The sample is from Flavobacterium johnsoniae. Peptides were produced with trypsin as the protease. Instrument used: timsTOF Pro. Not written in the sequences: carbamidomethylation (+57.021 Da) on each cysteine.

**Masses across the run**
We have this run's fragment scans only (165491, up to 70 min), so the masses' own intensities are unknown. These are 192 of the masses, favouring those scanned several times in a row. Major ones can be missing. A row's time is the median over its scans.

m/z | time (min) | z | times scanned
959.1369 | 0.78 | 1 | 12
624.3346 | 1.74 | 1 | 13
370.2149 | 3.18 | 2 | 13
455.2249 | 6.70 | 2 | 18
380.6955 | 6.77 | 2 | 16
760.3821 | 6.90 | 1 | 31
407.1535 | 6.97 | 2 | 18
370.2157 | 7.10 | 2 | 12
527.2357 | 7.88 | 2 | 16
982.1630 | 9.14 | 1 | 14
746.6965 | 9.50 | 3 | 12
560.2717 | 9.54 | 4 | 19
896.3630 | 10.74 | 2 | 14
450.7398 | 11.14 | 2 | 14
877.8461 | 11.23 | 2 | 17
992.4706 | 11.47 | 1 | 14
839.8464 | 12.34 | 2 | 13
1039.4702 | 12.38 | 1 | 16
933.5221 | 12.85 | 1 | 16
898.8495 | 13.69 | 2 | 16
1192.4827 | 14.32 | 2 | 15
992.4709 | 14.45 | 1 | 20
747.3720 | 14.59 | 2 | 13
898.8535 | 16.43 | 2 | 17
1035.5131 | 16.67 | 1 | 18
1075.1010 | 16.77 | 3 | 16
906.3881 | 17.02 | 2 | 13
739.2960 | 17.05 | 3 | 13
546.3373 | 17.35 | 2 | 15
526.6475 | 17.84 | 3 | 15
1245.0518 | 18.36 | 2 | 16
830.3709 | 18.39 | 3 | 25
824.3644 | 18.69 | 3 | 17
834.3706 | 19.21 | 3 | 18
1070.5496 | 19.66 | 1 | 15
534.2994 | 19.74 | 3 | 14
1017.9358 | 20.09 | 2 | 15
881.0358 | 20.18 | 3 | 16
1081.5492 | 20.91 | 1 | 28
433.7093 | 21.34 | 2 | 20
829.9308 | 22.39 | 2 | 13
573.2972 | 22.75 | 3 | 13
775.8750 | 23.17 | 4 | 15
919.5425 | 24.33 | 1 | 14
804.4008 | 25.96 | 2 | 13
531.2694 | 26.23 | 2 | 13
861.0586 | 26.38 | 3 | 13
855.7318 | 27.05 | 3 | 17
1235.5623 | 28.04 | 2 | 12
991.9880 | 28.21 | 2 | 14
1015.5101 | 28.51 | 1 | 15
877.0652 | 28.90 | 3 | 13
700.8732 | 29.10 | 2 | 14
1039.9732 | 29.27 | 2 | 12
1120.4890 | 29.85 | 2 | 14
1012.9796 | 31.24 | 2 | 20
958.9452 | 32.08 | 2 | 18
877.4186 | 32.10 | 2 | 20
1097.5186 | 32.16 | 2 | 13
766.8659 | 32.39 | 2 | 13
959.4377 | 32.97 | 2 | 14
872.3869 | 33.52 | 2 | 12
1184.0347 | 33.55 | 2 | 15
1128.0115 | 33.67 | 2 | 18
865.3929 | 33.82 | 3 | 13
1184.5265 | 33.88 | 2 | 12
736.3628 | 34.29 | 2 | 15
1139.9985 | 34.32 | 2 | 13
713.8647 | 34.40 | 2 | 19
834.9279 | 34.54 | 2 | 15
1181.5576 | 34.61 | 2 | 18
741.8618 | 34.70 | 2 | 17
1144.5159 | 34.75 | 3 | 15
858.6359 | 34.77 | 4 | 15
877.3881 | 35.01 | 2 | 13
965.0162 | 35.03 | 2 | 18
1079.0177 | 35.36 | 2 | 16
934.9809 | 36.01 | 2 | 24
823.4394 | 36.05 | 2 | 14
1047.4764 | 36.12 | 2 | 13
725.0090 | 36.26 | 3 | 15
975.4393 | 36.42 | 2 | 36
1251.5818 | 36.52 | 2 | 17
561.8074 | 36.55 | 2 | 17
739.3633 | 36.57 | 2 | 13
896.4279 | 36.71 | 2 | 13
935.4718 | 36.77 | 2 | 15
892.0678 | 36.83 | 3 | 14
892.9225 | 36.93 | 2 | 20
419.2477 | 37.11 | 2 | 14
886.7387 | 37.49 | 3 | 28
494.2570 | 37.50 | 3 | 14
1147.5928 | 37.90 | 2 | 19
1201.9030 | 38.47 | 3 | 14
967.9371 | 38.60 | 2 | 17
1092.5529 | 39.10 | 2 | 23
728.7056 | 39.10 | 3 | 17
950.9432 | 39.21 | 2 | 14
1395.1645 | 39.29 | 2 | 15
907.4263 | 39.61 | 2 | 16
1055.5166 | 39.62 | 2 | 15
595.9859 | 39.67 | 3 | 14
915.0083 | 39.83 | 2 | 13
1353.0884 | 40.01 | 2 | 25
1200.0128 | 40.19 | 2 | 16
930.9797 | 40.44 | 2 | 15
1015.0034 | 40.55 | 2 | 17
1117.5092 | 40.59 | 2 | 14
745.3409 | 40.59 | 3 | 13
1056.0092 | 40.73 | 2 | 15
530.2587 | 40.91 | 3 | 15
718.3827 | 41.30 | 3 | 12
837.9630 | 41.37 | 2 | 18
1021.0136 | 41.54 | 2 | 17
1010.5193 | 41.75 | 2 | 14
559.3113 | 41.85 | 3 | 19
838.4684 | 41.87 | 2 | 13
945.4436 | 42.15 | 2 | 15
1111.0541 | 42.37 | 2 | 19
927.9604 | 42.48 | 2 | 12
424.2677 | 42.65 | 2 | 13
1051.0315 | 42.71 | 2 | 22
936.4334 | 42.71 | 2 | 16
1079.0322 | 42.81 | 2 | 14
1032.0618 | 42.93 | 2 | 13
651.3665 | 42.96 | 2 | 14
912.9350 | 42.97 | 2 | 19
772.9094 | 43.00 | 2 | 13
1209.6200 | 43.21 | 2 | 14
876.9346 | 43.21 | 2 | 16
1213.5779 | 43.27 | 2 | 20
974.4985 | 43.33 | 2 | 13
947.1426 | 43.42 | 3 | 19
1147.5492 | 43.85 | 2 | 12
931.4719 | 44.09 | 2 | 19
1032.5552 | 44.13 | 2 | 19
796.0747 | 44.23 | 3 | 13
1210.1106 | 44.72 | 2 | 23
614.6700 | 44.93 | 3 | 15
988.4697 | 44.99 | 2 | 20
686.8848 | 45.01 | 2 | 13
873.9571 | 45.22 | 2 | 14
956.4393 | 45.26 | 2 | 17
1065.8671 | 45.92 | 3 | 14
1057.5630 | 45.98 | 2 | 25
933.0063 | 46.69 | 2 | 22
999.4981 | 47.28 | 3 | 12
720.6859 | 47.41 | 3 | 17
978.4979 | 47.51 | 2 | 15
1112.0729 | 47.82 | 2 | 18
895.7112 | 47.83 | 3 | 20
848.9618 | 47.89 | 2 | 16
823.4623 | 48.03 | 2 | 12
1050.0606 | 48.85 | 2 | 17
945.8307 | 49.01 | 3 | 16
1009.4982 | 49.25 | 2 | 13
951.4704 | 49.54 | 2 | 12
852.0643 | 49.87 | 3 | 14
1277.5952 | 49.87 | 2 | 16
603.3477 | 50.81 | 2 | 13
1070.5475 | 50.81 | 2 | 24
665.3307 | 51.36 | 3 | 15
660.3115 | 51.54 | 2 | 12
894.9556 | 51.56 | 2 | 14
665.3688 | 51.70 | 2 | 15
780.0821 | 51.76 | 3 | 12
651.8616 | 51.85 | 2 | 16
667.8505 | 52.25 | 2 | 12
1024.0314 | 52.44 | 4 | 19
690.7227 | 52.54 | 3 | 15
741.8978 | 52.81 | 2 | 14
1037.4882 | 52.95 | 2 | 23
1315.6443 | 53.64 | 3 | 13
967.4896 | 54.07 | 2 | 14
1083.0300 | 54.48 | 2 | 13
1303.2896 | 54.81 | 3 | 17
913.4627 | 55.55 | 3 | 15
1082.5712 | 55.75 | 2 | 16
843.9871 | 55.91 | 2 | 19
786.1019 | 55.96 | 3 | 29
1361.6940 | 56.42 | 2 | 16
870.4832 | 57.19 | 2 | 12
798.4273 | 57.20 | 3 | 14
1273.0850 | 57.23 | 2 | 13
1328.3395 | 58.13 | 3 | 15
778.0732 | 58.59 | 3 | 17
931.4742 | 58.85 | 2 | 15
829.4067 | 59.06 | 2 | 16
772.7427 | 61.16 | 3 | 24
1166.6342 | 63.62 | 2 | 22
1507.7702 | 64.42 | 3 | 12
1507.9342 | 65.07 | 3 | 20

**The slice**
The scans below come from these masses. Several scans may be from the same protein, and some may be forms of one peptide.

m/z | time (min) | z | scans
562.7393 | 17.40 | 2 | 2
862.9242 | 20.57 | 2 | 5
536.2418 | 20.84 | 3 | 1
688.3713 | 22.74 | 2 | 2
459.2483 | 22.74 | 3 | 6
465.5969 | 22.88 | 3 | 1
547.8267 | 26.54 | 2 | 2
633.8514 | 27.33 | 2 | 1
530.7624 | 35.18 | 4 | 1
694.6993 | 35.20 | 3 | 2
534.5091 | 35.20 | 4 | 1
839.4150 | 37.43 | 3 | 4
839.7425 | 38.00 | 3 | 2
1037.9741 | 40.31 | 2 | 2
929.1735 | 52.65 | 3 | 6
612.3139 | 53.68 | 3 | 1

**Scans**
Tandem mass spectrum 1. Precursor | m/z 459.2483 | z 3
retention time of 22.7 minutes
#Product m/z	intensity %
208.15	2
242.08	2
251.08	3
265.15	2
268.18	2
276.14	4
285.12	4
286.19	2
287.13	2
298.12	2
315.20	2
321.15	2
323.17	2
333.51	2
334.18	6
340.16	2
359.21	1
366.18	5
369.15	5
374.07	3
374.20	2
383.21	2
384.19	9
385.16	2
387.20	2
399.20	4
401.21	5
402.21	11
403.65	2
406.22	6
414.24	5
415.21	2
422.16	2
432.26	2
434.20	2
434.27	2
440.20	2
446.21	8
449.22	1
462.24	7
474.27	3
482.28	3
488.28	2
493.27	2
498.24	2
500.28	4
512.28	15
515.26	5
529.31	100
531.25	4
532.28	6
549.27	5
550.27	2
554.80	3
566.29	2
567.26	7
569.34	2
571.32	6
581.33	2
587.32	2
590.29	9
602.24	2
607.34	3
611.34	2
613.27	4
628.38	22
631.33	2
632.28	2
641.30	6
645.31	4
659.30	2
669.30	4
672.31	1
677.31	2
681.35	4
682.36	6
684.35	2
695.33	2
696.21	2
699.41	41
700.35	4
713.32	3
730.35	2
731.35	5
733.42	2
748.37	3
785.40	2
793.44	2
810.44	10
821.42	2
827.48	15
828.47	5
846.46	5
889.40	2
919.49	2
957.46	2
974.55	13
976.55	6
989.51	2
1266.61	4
Ion assignments:
y3 +ERK: 432.26
y4 +P: 529.31
y5 +V: 628.38
y6 +A: 699.41
y7 +Q: 827.48
y7++: 414.24
y8 +F: 974.55
b5: 549.27
b7 +QA: 748.37
y2-NH3: 286.19
y4-NH3: 512.28
y7-NH3: 810.44
b3-H2O: 285.12
b4-H2O: 384.19
b5-H2O: 531.25
b7-H2O: 730.35
b7-NH3: 731.35
int. FQ: 276.14
int. SVF: 334.18
int. QSVF: 462.24
int. VPER: 482.28
Best candidate: SQSVFQAVPERK
Est. probability: 99%
Protein: Hypothetical lipoprotein (Fjoh_1435, A5FK08)

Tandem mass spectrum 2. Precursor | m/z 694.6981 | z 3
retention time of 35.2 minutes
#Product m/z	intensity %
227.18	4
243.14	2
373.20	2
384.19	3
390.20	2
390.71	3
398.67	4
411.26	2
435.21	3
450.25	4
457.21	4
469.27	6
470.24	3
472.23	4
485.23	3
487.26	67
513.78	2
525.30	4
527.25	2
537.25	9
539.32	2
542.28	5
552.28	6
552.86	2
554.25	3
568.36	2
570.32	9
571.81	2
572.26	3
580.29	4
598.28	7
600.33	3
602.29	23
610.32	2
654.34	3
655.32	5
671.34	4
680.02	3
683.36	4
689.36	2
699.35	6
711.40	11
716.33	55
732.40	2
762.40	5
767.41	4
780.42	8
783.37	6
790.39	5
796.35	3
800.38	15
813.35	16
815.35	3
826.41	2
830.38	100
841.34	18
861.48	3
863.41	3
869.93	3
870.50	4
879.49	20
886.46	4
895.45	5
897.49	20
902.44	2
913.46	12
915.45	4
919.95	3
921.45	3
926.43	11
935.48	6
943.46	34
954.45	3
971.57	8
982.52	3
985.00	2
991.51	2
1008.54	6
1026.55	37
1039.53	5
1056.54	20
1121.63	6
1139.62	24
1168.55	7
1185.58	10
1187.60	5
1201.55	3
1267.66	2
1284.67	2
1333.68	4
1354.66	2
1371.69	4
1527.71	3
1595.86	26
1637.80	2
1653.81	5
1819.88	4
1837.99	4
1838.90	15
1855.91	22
Ion assignments:
y4: 487.26
y5 +D: 602.29
y6 +N: 716.33
y7 +N: 830.38
y8 +I: 943.46
y8++: 472.23
y9 +L: 1056.54
y10 +E: 1185.58
y11 +V: 1284.67
y12 +S: 1371.69
y15 +GPQ: 1653.81
y17 +TT: 1855.91
y18++ +I: 985.00
b2 +II: 227.18
b7: 711.40
b9 +SV: 897.49
b10 +E: 1026.55
b11 +L: 1139.62
y4-NH3: 470.24
y7-NH3: 813.35
y8-NH3: 926.43
y9-NH3: 1039.53
y10-NH3: 1168.55
y12-NH3: 1354.66
y14-NH3++: 790.39
y17-NH3: 1838.90
y17-NH3++: 919.95
b4-H2O: 411.26
b8-H2O: 780.42
b9-H2O: 879.49
b10-H2O: 1008.54
b11-H2O: 1121.63
int. TGPQ: 384.19
int. INND: 457.21
int. PQSVEL: 654.34
Best candidate: IITTGPQSVELINNDPNTR
Est. probability: 99%
Protein: Hypothetical lipoprotein (Fjoh_1435, A5FK08)

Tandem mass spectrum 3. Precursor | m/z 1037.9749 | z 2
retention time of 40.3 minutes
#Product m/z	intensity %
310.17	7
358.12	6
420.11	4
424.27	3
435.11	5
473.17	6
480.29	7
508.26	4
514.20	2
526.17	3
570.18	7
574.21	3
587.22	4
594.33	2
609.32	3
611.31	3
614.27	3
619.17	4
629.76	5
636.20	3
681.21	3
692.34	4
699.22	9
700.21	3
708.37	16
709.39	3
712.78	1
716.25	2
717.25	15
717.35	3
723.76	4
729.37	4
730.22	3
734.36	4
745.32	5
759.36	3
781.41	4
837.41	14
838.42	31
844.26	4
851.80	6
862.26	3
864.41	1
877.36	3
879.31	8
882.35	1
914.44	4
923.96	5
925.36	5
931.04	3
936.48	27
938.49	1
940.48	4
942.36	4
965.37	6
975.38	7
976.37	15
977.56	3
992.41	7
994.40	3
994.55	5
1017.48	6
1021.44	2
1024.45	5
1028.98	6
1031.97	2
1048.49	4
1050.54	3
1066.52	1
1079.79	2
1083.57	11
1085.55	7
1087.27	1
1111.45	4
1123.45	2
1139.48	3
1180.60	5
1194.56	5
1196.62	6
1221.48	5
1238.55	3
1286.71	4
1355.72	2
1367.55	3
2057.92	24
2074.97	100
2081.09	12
Ion assignments:
y2 +YK: 310.17
y4 +GI: 480.29
y5 +N: 594.33
y6 +N: 708.37
y7 +E: 837.41
y8 +V: 936.48
y10 +LF: 1196.62
b4: 473.17
b6 +NE: 716.25
b7 +Y: 879.31
b8 +L: 992.41
b9 +F: 1139.48
b10 +V: 1238.55
b11 +E: 1367.55
y9-NH3: 1066.52
y15-NH3++: 914.44
b5-NH3: 570.18
b6-NH3: 699.22
b8-NH3: 975.38
precursor-H2O++: 1028.98
Best candidate: DDQNNEYLFVENNGIYK
Est. probability: 99%
Protein: Hypothetical lipoprotein (Fjoh_1435, A5FK08)

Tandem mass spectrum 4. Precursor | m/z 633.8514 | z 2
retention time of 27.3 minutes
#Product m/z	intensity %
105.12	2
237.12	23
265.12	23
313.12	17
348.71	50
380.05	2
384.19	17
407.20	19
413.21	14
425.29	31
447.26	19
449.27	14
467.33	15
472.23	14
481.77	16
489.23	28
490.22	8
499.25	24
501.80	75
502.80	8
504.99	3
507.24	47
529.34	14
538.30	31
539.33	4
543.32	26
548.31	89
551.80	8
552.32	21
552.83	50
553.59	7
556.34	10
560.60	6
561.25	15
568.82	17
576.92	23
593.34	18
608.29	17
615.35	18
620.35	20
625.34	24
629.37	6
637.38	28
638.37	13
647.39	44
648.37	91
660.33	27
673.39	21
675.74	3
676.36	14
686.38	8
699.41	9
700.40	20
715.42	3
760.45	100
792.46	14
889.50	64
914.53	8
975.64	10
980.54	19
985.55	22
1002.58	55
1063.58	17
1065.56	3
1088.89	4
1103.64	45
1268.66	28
Ion assignments:
y4: 447.26
y5 +T: 548.31
y6 +V: 647.39
y7 +I: 760.45
y8 +E: 889.50
y9 +L: 1002.58
y9++: 501.80
y10 +T: 1103.64
y10++: 552.32
b2 +YT: 265.12
b4 +LE: 507.24
b9: 1063.58
y6-H2O: 629.37
y9-NH3: 985.55
y10-H2O++: 543.32
b4-H2O: 489.23
b10-H2O++: 551.80
a2: 237.12
precursor-NH3++: 625.34
Best candidate: YTLEIVTKDGK
Est. probability: 99%
Protein: Hypothetical lipoprotein (Fjoh_1435, A5FK08)

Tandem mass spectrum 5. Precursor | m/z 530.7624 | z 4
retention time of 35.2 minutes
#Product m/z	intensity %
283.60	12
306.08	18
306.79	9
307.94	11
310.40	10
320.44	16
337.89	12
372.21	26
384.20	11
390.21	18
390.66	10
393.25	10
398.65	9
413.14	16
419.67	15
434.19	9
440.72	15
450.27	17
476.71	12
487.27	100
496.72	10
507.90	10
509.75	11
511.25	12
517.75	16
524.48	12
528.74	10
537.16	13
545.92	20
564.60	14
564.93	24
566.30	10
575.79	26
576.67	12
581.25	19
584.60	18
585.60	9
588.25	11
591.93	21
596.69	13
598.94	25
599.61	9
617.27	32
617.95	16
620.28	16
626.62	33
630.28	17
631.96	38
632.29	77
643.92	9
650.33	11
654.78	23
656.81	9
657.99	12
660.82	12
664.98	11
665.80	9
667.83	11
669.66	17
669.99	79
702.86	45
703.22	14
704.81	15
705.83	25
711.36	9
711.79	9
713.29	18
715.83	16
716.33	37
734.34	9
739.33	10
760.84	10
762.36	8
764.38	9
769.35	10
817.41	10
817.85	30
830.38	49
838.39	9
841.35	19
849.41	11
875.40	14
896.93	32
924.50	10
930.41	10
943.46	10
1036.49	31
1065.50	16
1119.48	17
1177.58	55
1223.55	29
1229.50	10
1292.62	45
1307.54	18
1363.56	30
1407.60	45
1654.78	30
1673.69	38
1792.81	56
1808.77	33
Ion assignments:
y3 +NTR: 390.21
y4 +P: 487.27
y6 +ND: 716.33
y7 +N: 830.38
y8 +I: 943.46
y10 +E[Cation:Ca]L: 1223.55
y13++ +QSV: 769.35
y16 +TGP: 1792.81
b11: 1177.58
y13-NH3++: 760.84
Best candidate: IITTGPQSVELINNDPNTR plus a calcium ion in place of two protons (+37.947 Da), site not determined
Est. probability: 40%
Protein: Hypothetical lipoprotein (Fjoh_1435, A5FK08), if the peptide is right

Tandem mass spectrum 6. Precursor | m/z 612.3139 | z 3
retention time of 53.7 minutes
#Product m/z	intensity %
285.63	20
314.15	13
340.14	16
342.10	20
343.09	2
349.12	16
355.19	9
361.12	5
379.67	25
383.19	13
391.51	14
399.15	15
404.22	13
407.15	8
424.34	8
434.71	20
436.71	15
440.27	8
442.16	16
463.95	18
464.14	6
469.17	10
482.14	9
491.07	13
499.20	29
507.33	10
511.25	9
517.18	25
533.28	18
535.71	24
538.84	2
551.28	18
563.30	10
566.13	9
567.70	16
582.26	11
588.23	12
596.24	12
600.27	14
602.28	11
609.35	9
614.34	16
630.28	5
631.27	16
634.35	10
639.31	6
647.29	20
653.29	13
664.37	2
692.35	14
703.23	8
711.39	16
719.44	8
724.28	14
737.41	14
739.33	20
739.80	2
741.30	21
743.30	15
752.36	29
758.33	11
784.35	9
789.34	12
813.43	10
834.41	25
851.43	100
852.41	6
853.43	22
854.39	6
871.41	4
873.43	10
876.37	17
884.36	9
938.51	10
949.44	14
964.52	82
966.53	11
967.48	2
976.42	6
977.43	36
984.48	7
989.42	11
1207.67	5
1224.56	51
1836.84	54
Ion assignments:
y4: 404.22
y5 +F: 551.28
y7 +NS: 752.36
y8 +V: 851.43
y9 +I: 964.52
b5: 517.18
b6 +I: 630.28
b7 +Q: 758.33
b8 +I: 871.41
y5-H2O: 533.28
y8-NH3: 834.41
b3-NH3: 342.10
b4-H2O: 442.16
b7-NH3: 741.30
b8-NH3: 854.39
b9-NH3: 967.48
a6: 602.28
Best candidate: DNETGIQIIVNSFDAAK
Est. probability: 99%
Protein: Hypothetical lipoprotein (Fjoh_1435, A5FK08)

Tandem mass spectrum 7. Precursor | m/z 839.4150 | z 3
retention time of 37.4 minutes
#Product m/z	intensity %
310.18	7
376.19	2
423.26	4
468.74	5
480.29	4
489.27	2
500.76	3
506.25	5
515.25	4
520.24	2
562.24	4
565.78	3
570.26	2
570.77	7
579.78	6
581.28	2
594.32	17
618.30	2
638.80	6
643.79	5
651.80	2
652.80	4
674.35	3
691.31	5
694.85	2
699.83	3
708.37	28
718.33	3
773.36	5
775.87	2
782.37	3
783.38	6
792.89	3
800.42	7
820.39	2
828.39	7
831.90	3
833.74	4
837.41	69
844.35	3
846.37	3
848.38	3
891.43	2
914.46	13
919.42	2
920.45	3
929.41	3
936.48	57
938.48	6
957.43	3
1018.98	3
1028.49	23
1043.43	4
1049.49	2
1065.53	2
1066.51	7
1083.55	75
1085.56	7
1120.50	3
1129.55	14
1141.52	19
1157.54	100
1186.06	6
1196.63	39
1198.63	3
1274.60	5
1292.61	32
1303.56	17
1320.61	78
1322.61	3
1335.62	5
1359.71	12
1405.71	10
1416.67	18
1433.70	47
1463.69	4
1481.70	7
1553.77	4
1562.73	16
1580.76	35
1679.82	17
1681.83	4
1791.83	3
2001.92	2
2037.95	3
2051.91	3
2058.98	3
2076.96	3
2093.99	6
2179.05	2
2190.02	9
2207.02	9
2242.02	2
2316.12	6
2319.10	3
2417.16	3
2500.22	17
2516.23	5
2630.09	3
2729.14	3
Compared with scan 3, this peptide measures about 441.29 Da heavier. The peaks in common include that scan's y2, y4, y5, y6, y7, y8 and y10. Moved by the same mass: that scan's b4 to 914.46 (b8 here), b6 to 1157.54 (b10 here), b7 to 1320.61 (b11 here), b8 to 1433.70 (b12 here), b9 to 1580.76 (b13 here).
Ion assignments:
y2 +YK: 310.18
y3 +I: 423.26
y4 +G: 480.29
y5 +N: 594.32
y6 +N: 708.37
y7 +E: 837.41
y8 +V: 936.48
y8++: 468.74
y9 +F: 1083.55
y10 +L: 1196.63
y11 +Y: 1359.71
y19: 2316.12
y20 +T: 2417.16
b7: 800.42
b8 +N: 914.46
b9 +N: 1028.49
b10 +E: 1157.54
b11 +Y: 1320.61
b12 +L: 1433.70
b13 +F: 1580.76
b14 +V: 1679.82
b17++ +ENN: 1018.98
b18 +G: 2093.99
y7-NH3: 820.39
y9-H2O: 1065.53
y9-NH3: 1066.51
y13-H2O++: 792.89
b7-NH3: 783.38
b9-NH3++: 506.25
b10-NH3++: 570.77
b11-NH3: 1303.56
b11-H2O++: 651.80
b12-NH3: 1416.67
b13-NH3++: 782.37
b14-NH3++: 831.90
b15-NH3: 1791.83
b18-NH3: 2076.96
b19-NH3: 2190.02
a10: 1129.55
a11: 1292.61
precursor-NH3+++: 833.74
precursor: 2516.23
int. FVE: 376.19
int. LFVE: 489.27
int. NEYL: 520.24
Best candidate: VTIKDDQNNEYLFVENNGIYK
Est. probability: 99%
Protein: Hypothetical lipoprotein (Fjoh_1435, A5FK08)

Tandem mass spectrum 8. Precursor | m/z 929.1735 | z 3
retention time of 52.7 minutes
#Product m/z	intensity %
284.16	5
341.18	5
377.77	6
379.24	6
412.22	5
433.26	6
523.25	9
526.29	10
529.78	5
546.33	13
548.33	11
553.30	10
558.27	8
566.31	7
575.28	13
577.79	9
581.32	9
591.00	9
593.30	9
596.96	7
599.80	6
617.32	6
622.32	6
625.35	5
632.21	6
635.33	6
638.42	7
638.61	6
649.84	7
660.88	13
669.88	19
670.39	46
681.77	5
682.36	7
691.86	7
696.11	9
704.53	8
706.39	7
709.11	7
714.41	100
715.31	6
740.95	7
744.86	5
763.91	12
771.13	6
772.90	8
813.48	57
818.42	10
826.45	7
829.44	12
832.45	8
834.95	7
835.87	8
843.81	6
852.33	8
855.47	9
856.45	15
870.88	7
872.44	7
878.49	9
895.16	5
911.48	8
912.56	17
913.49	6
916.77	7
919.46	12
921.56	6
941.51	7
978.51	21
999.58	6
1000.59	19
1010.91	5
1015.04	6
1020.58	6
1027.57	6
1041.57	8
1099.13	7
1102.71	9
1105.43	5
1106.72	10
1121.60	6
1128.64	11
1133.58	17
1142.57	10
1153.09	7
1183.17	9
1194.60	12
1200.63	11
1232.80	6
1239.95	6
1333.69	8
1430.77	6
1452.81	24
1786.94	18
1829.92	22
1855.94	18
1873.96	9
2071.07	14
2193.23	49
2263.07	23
Ion assignments:
y5: 546.33
y7 +PA: 714.41
y8 +V: 813.48
y9 +V: 912.56
y10 +S: 999.58
y11 +E: 1128.64
y13++ +PI: 669.88
y14 +N: 1452.81
y21: 2193.23
b5: 593.30
b7 +PQ: 818.42
b8 +T: 919.46
b10 +LT: 1133.58
b12 +TV: 1333.69
b16: 1786.94
b17 +S: 1873.96
y13-H2O++: 660.88
b5-H2O: 575.28
b17-H2O: 1855.94
int. TVNP: 412.22
Best candidate: IYQSTPQTLTTVNPIESVVPALATNK
Est. probability: 90%
Protein: Hypothetical lipoprotein (Fjoh_1435, A5FK08)

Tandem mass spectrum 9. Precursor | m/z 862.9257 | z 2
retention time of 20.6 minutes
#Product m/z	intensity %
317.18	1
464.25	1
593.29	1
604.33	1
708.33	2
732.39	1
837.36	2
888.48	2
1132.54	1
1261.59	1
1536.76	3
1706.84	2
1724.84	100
Ion assignments:
y6: 604.33
y7 +Q: 732.39
y9 +GV: 888.48
y11 +DE: 1132.54
y12 +E: 1261.59
y14 +KF: 1536.76
b3 +TSK: 317.18
b4 +F: 464.25
b5 +E: 593.29
b6 +D: 708.33
b7 +E: 837.36
precursor: 1724.84
Best candidate: TSKFEDEGVQVETGAK
Est. probability: 90%
Protein: Hypothetical lipoprotein (Fjoh_1435, A5FK08)

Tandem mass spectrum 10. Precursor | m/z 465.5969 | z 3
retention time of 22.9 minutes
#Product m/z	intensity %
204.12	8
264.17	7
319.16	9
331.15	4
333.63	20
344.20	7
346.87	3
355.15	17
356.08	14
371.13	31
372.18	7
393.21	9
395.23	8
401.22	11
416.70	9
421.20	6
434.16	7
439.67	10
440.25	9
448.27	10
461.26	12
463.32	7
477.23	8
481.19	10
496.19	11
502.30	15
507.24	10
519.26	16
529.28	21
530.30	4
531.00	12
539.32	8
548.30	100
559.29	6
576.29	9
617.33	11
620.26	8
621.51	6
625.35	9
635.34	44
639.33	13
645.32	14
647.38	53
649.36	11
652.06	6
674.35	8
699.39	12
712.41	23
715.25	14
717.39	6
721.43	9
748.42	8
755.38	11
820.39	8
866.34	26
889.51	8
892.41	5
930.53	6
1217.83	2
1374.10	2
Compared with scan 4, the neutral mass is about 128.08 Da heavier. The peaks in common include scan 4's y5, y6 and y8.
Ion assignments:
y3 +DGK: 319.16
y5 +TK: 548.30
y6 +V: 647.38
y8 +EI: 889.51
b3 +KYT: 393.21
b5 +LE: 635.34
b6 +I: 748.42
y5-H2O: 530.30
y11-NH3++: 625.35
b5-H2O: 617.33
b8-H2O: 930.53
a2: 264.17
Best candidate: KYTLEIVTKDGK
Est. probability: 90%
Protein: Hypothetical lipoprotein (Fjoh_1435, A5FK08)

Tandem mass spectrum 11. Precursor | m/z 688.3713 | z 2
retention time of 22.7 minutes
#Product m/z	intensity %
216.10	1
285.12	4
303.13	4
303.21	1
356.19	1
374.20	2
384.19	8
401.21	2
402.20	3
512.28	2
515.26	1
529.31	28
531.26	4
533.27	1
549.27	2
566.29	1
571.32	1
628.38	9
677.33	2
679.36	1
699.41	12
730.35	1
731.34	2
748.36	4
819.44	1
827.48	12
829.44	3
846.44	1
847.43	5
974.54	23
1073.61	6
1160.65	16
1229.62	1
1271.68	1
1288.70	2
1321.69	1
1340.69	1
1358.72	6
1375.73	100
Same neutral mass as scan 1, in a different charge state and at about the same time. Recurring here: that scan's b5, b7, y4, y5, y6, y7 and y8.
Ion assignments:
y2 +RK: 303.21
y4 +PE: 529.31
y5 +V: 628.38
y6 +A: 699.41
y7 +Q: 827.48
y8 +F: 974.54
y9 +V: 1073.61
y10 +S: 1160.65
y11 +Q: 1288.70
b2 +SQ: 216.10
b3 +S: 303.13
b4 +V: 402.20
b5 +F: 549.27
b6 +Q: 677.33
b7 +A: 748.36
b8 +V: 847.43
b11 +PER: 1229.62
y4-NH3: 512.28
y11-NH3: 1271.68
b3-H2O: 285.12
b4-H2O: 384.19
b5-H2O: 531.26
b7-H2O: 730.35
b7-NH3: 731.34
a4: 374.20
precursor-H2O++: 679.36
precursor: 1375.73
Best candidate: SQSVFQAVPERK
Est. probability: 99%
Protein: Hypothetical lipoprotein (Fjoh_1435, A5FK08)

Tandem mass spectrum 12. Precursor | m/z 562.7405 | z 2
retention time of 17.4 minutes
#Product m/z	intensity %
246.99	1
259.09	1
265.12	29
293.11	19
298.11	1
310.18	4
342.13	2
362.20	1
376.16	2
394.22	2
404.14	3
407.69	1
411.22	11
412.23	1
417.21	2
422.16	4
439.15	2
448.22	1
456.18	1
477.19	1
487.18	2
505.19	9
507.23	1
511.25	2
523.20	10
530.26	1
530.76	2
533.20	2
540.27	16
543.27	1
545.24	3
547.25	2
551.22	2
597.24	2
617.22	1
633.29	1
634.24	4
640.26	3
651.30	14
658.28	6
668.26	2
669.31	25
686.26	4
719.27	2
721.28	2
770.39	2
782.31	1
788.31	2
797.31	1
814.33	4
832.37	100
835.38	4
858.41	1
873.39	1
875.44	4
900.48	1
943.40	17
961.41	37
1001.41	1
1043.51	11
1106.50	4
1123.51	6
Ion assignments:
y2 +YK: 310.18
y3 +T: 411.22
y4 +E: 540.27
y5 +E: 669.31
y6 +Y: 832.37
y7 +E: 961.41
b2 +YE: 293.11
b3 +Y: 456.18
y5-H2O: 651.30
y6-H2O++: 407.69
y7-H2O: 943.40
b6-H2O: 797.31
a2: 265.12
int. EE: 259.09
int. EYE-H2O: 404.14
int. EYE: 422.16
int. YEET: 523.20
Best candidate: YEYEETYK
Est. probability: 99%
Protein: Hypothetical lipoprotein (Fjoh_1435, A5FK08)

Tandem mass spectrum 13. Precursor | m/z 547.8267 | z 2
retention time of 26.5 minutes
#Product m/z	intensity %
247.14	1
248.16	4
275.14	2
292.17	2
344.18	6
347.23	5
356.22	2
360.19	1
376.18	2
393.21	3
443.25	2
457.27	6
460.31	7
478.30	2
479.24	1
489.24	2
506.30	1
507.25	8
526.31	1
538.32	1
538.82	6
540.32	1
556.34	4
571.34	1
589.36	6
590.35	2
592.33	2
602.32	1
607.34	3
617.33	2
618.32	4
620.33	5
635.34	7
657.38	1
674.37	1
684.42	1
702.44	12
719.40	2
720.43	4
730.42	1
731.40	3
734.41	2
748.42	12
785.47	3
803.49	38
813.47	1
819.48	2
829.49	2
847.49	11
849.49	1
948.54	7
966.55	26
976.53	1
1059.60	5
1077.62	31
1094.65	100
Against scan 10, the neutral mass is about 300.13 Da lighter. The peaks in common include that scan's b3, b5 and b6.
Ion assignments:
y2 +TK: 248.16
y3 +V: 347.23
y4 +I: 460.31
y5 +E: 589.36
y6 +L: 702.44
y7 +T: 803.49
y8 +Y: 966.55
b2 +KY: 292.17
b3 +T: 393.21
b4 +L: 506.30
b5 +E: 635.34
b6 +I: 748.42
b7 +V: 847.49
b8 +T: 948.54
y5-H2O: 571.34
y6-H2O: 684.42
y7-H2O: 785.47
b2-NH3: 275.14
b3-NH3: 376.18
b5-H2O: 617.33
b5-NH3: 618.32
b6-H2O: 730.42
b6-NH3: 731.40
b7-H2O: 829.49
a4: 478.30
a6: 720.43
precursor-H2O++: 538.82
precursor: 1094.65
int. TLE: 344.18
int. LEI: 356.22
int. EIVT: 443.25
int. TLEI: 457.27
int. YTLE: 507.25
Best candidate: KYTLEIVTK
Est. probability: 99%
Protein: Hypothetical lipoprotein (Fjoh_1435, A5FK08)

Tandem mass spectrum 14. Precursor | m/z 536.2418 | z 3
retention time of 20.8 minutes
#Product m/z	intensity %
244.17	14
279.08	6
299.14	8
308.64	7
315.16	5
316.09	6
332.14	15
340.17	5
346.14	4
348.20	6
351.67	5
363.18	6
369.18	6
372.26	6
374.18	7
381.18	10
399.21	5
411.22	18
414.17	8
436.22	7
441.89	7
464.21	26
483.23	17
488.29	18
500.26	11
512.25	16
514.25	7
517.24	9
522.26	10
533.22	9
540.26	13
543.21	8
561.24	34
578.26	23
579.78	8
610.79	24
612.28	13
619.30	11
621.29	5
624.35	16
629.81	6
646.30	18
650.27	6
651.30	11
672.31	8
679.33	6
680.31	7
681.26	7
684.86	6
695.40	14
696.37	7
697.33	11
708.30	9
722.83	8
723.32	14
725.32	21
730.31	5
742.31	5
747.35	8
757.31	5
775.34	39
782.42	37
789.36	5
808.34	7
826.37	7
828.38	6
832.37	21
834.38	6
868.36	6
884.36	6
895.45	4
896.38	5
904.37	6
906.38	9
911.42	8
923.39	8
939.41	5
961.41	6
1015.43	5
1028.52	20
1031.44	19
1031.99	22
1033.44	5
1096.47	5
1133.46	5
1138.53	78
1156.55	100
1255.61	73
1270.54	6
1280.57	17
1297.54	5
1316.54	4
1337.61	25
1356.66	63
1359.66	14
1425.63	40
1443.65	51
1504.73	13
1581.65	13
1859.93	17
Relative to scan 12, this peptide measures about 482.24 Da heavier. Recurring here: that scan's y3, y4, y6 and y7. Moved by the same mass: scan 12's b2 to 775.34 (b5 here).
Ion assignments:
y3 +TYK: 411.22
y4 +E: 540.26
y6 +YE: 832.37
y7 +E: 961.41
y9 +RY: 1280.57
y10 +Y: 1443.65
b3 +YYR: 483.23
b4 +Y: 646.30
b5 +E: 775.34
b9: 1297.54
y4-H2O: 522.26
y5-H2O: 651.30
y10-H2O: 1425.63
a2: 299.14
Best candidate: YYRYEYEETYK
Est. probability: 99%
Protein: Hypothetical lipoprotein (Fjoh_1435, A5FK08)

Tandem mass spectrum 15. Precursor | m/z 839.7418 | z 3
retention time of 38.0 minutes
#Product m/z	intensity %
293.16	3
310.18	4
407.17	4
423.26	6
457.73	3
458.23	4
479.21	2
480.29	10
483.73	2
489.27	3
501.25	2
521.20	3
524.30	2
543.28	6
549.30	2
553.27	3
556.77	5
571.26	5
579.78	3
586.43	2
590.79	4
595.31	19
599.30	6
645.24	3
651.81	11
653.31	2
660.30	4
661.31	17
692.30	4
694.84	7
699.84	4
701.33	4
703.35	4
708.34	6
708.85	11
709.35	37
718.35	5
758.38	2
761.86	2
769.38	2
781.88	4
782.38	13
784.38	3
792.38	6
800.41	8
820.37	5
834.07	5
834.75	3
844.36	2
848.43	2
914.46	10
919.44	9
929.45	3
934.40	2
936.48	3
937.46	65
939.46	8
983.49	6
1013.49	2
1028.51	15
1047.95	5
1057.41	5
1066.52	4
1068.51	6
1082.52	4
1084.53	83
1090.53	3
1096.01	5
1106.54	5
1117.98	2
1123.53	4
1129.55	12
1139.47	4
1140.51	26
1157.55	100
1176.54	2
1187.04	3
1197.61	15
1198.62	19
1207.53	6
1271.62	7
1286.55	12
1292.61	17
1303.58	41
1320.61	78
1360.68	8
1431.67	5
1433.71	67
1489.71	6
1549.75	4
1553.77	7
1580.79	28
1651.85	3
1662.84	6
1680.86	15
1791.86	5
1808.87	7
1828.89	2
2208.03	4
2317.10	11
Relative to scan 7, this peptide measures about 0.98 Da heavier. Shared peaks include that scan's b9, b10, b11, b12, b13, y2, y3 and y4. Shifted by that mass: scan 7's y5 to 595.31, y6 to 709.35, y8 to 937.46, y9 to 1084.53, y10 to 1197.61.
Ion assignments:
y2 +YK: 310.18
y3 +I: 423.26
y4 +G: 480.29
y5 +N[Deamidated]: 595.31
y6 +N: 709.35
y8 +VE: 937.46
y9 +F: 1084.53
y10 +L: 1197.61
y10++: 599.30
y11 +Y: 1360.68
y12 +E: 1489.71
y19: 2317.10
b7: 800.41
b8 +N: 914.46
b8++: 457.73
b9 +N: 1028.51
b10 +E: 1157.55
b11 +Y: 1320.61
b12 +L: 1433.71
b13 +F: 1580.79
b15 +VE: 1808.87
b19: 2208.03
y7-H2O: 820.37
y8-H2O: 919.44
y9-H2O: 1066.52
y10-NH3++: 590.79
b10-NH3: 1140.51
b11-NH3: 1303.58
b11-H2O++: 651.81
b12-H2O++: 708.34
b12-NH3++: 708.85
b13-H2O++: 781.88
b13-NH3++: 782.38
b15-NH3: 1791.86
b19-NH3++: 1096.01
a10: 1129.55
a11: 1292.61
precursor-NH3+++: 834.07
int. LFVE: 489.27
int. NNEY: 521.20
y10 isotope: 1198.62
Best candidate: VTIKDDQNNEYLFVENN[Deamidated]GIYK
Est. probability: 98%
Protein: Hypothetical lipoprotein (Fjoh_1435, A5FK08)

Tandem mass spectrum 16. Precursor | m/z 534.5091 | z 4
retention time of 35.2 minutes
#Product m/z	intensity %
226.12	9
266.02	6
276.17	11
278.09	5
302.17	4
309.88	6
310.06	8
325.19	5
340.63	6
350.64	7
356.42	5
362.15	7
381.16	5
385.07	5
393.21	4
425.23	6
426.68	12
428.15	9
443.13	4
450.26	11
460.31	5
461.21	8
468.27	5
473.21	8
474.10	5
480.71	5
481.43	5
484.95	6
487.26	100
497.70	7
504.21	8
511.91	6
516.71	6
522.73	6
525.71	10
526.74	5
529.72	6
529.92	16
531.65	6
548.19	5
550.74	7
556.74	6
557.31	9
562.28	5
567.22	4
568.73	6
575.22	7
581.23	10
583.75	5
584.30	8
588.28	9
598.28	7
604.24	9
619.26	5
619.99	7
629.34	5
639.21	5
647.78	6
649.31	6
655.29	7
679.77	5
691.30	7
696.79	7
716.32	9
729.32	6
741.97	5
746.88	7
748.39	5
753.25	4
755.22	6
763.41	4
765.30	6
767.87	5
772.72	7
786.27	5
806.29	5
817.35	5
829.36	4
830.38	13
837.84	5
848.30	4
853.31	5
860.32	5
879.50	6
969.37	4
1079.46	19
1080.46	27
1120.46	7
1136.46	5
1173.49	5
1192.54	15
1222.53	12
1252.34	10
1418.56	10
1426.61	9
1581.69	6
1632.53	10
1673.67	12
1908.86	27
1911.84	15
Ion assignments:
y2 +TR: 276.17
y4 +PN: 487.26
y6 +ND: 716.32
y7 +N: 830.38
y17: 1908.86
b10: 1079.46
b11 +L: 1192.54
b5-H2O: 468.27
b9-H2O: 879.50
Best candidate: IITTGPQSVELINNDPNTR and an iron(III) ion in place of three protons (+52.911 Da), position not fixed by the fragments
Est. probability: 40%
Protein: Hypothetical lipoprotein (Fjoh_1435, A5FK08), if the peptide is right

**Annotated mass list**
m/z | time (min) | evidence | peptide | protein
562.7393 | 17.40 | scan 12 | YEYEETYK | Hypothetical lipoprotein (A5FK08)
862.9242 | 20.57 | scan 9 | TSKFEDEGVQVETGAK | Hypothetical lipoprotein (A5FK08)
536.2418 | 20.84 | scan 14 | YYRYEYEETYK | Hypothetical lipoprotein (A5FK08)
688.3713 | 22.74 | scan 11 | SQSVFQAVPERK | Hypothetical lipoprotein (A5FK08)
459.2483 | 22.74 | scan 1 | SQSVFQAVPERK | Hypothetical lipoprotein (A5FK08)
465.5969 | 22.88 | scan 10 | KYTLEIVTKDGK | Hypothetical lipoprotein (A5FK08)
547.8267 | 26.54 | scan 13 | KYTLEIVTK | Hypothetical lipoprotein (A5FK08)
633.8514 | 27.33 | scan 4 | YTLEIVTKDGK | Hypothetical lipoprotein (A5FK08)
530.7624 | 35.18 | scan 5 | IITTGPQSVELINNDPNTR with a calcium ion in place of two protons (+37.947 Da) (unlocalised) (only a guess) | Hypothetical lipoprotein (A5FK08), if the peptide is right
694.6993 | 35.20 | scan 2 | IITTGPQSVELINNDPNTR | Hypothetical lipoprotein (A5FK08)
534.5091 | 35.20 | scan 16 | IITTGPQSVELINNDPNTR + an iron(III) ion in place of three protons (+52.911 Da) (site open) (only a guess) | Hypothetical lipoprotein (A5FK08), if the peptide is right
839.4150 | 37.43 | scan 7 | VTIKDDQNNEYLFVENNGIYK | Hypothetical lipoprotein (A5FK08)
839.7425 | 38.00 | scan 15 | VTIKDDQNNEYLFVENN[Deamidated]GIYK | Hypothetical lipoprotein (A5FK08)
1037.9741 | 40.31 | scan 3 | DDQNNEYLFVENNGIYK | Hypothetical lipoprotein (A5FK08)
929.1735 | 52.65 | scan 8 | IYQSTPQTLTTVNPIESVVPALATNK | Hypothetical lipoprotein (A5FK08)
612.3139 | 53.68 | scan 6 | DNETGIQIIVNSFDAAK | Hypothetical lipoprotein (A5FK08)

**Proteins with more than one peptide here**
- Scans 1, 2, 3, 4, 6, 7, 8, 9, 10, 11, 12, 13, 14 and 15: 12 peptides of Hypothetical lipoprotein (Fjoh_1435, A5FK08). These scans cover residues 57-159, 163-173 and 184-202 of its 391 residues. Scans 5 and 16 may belong here too.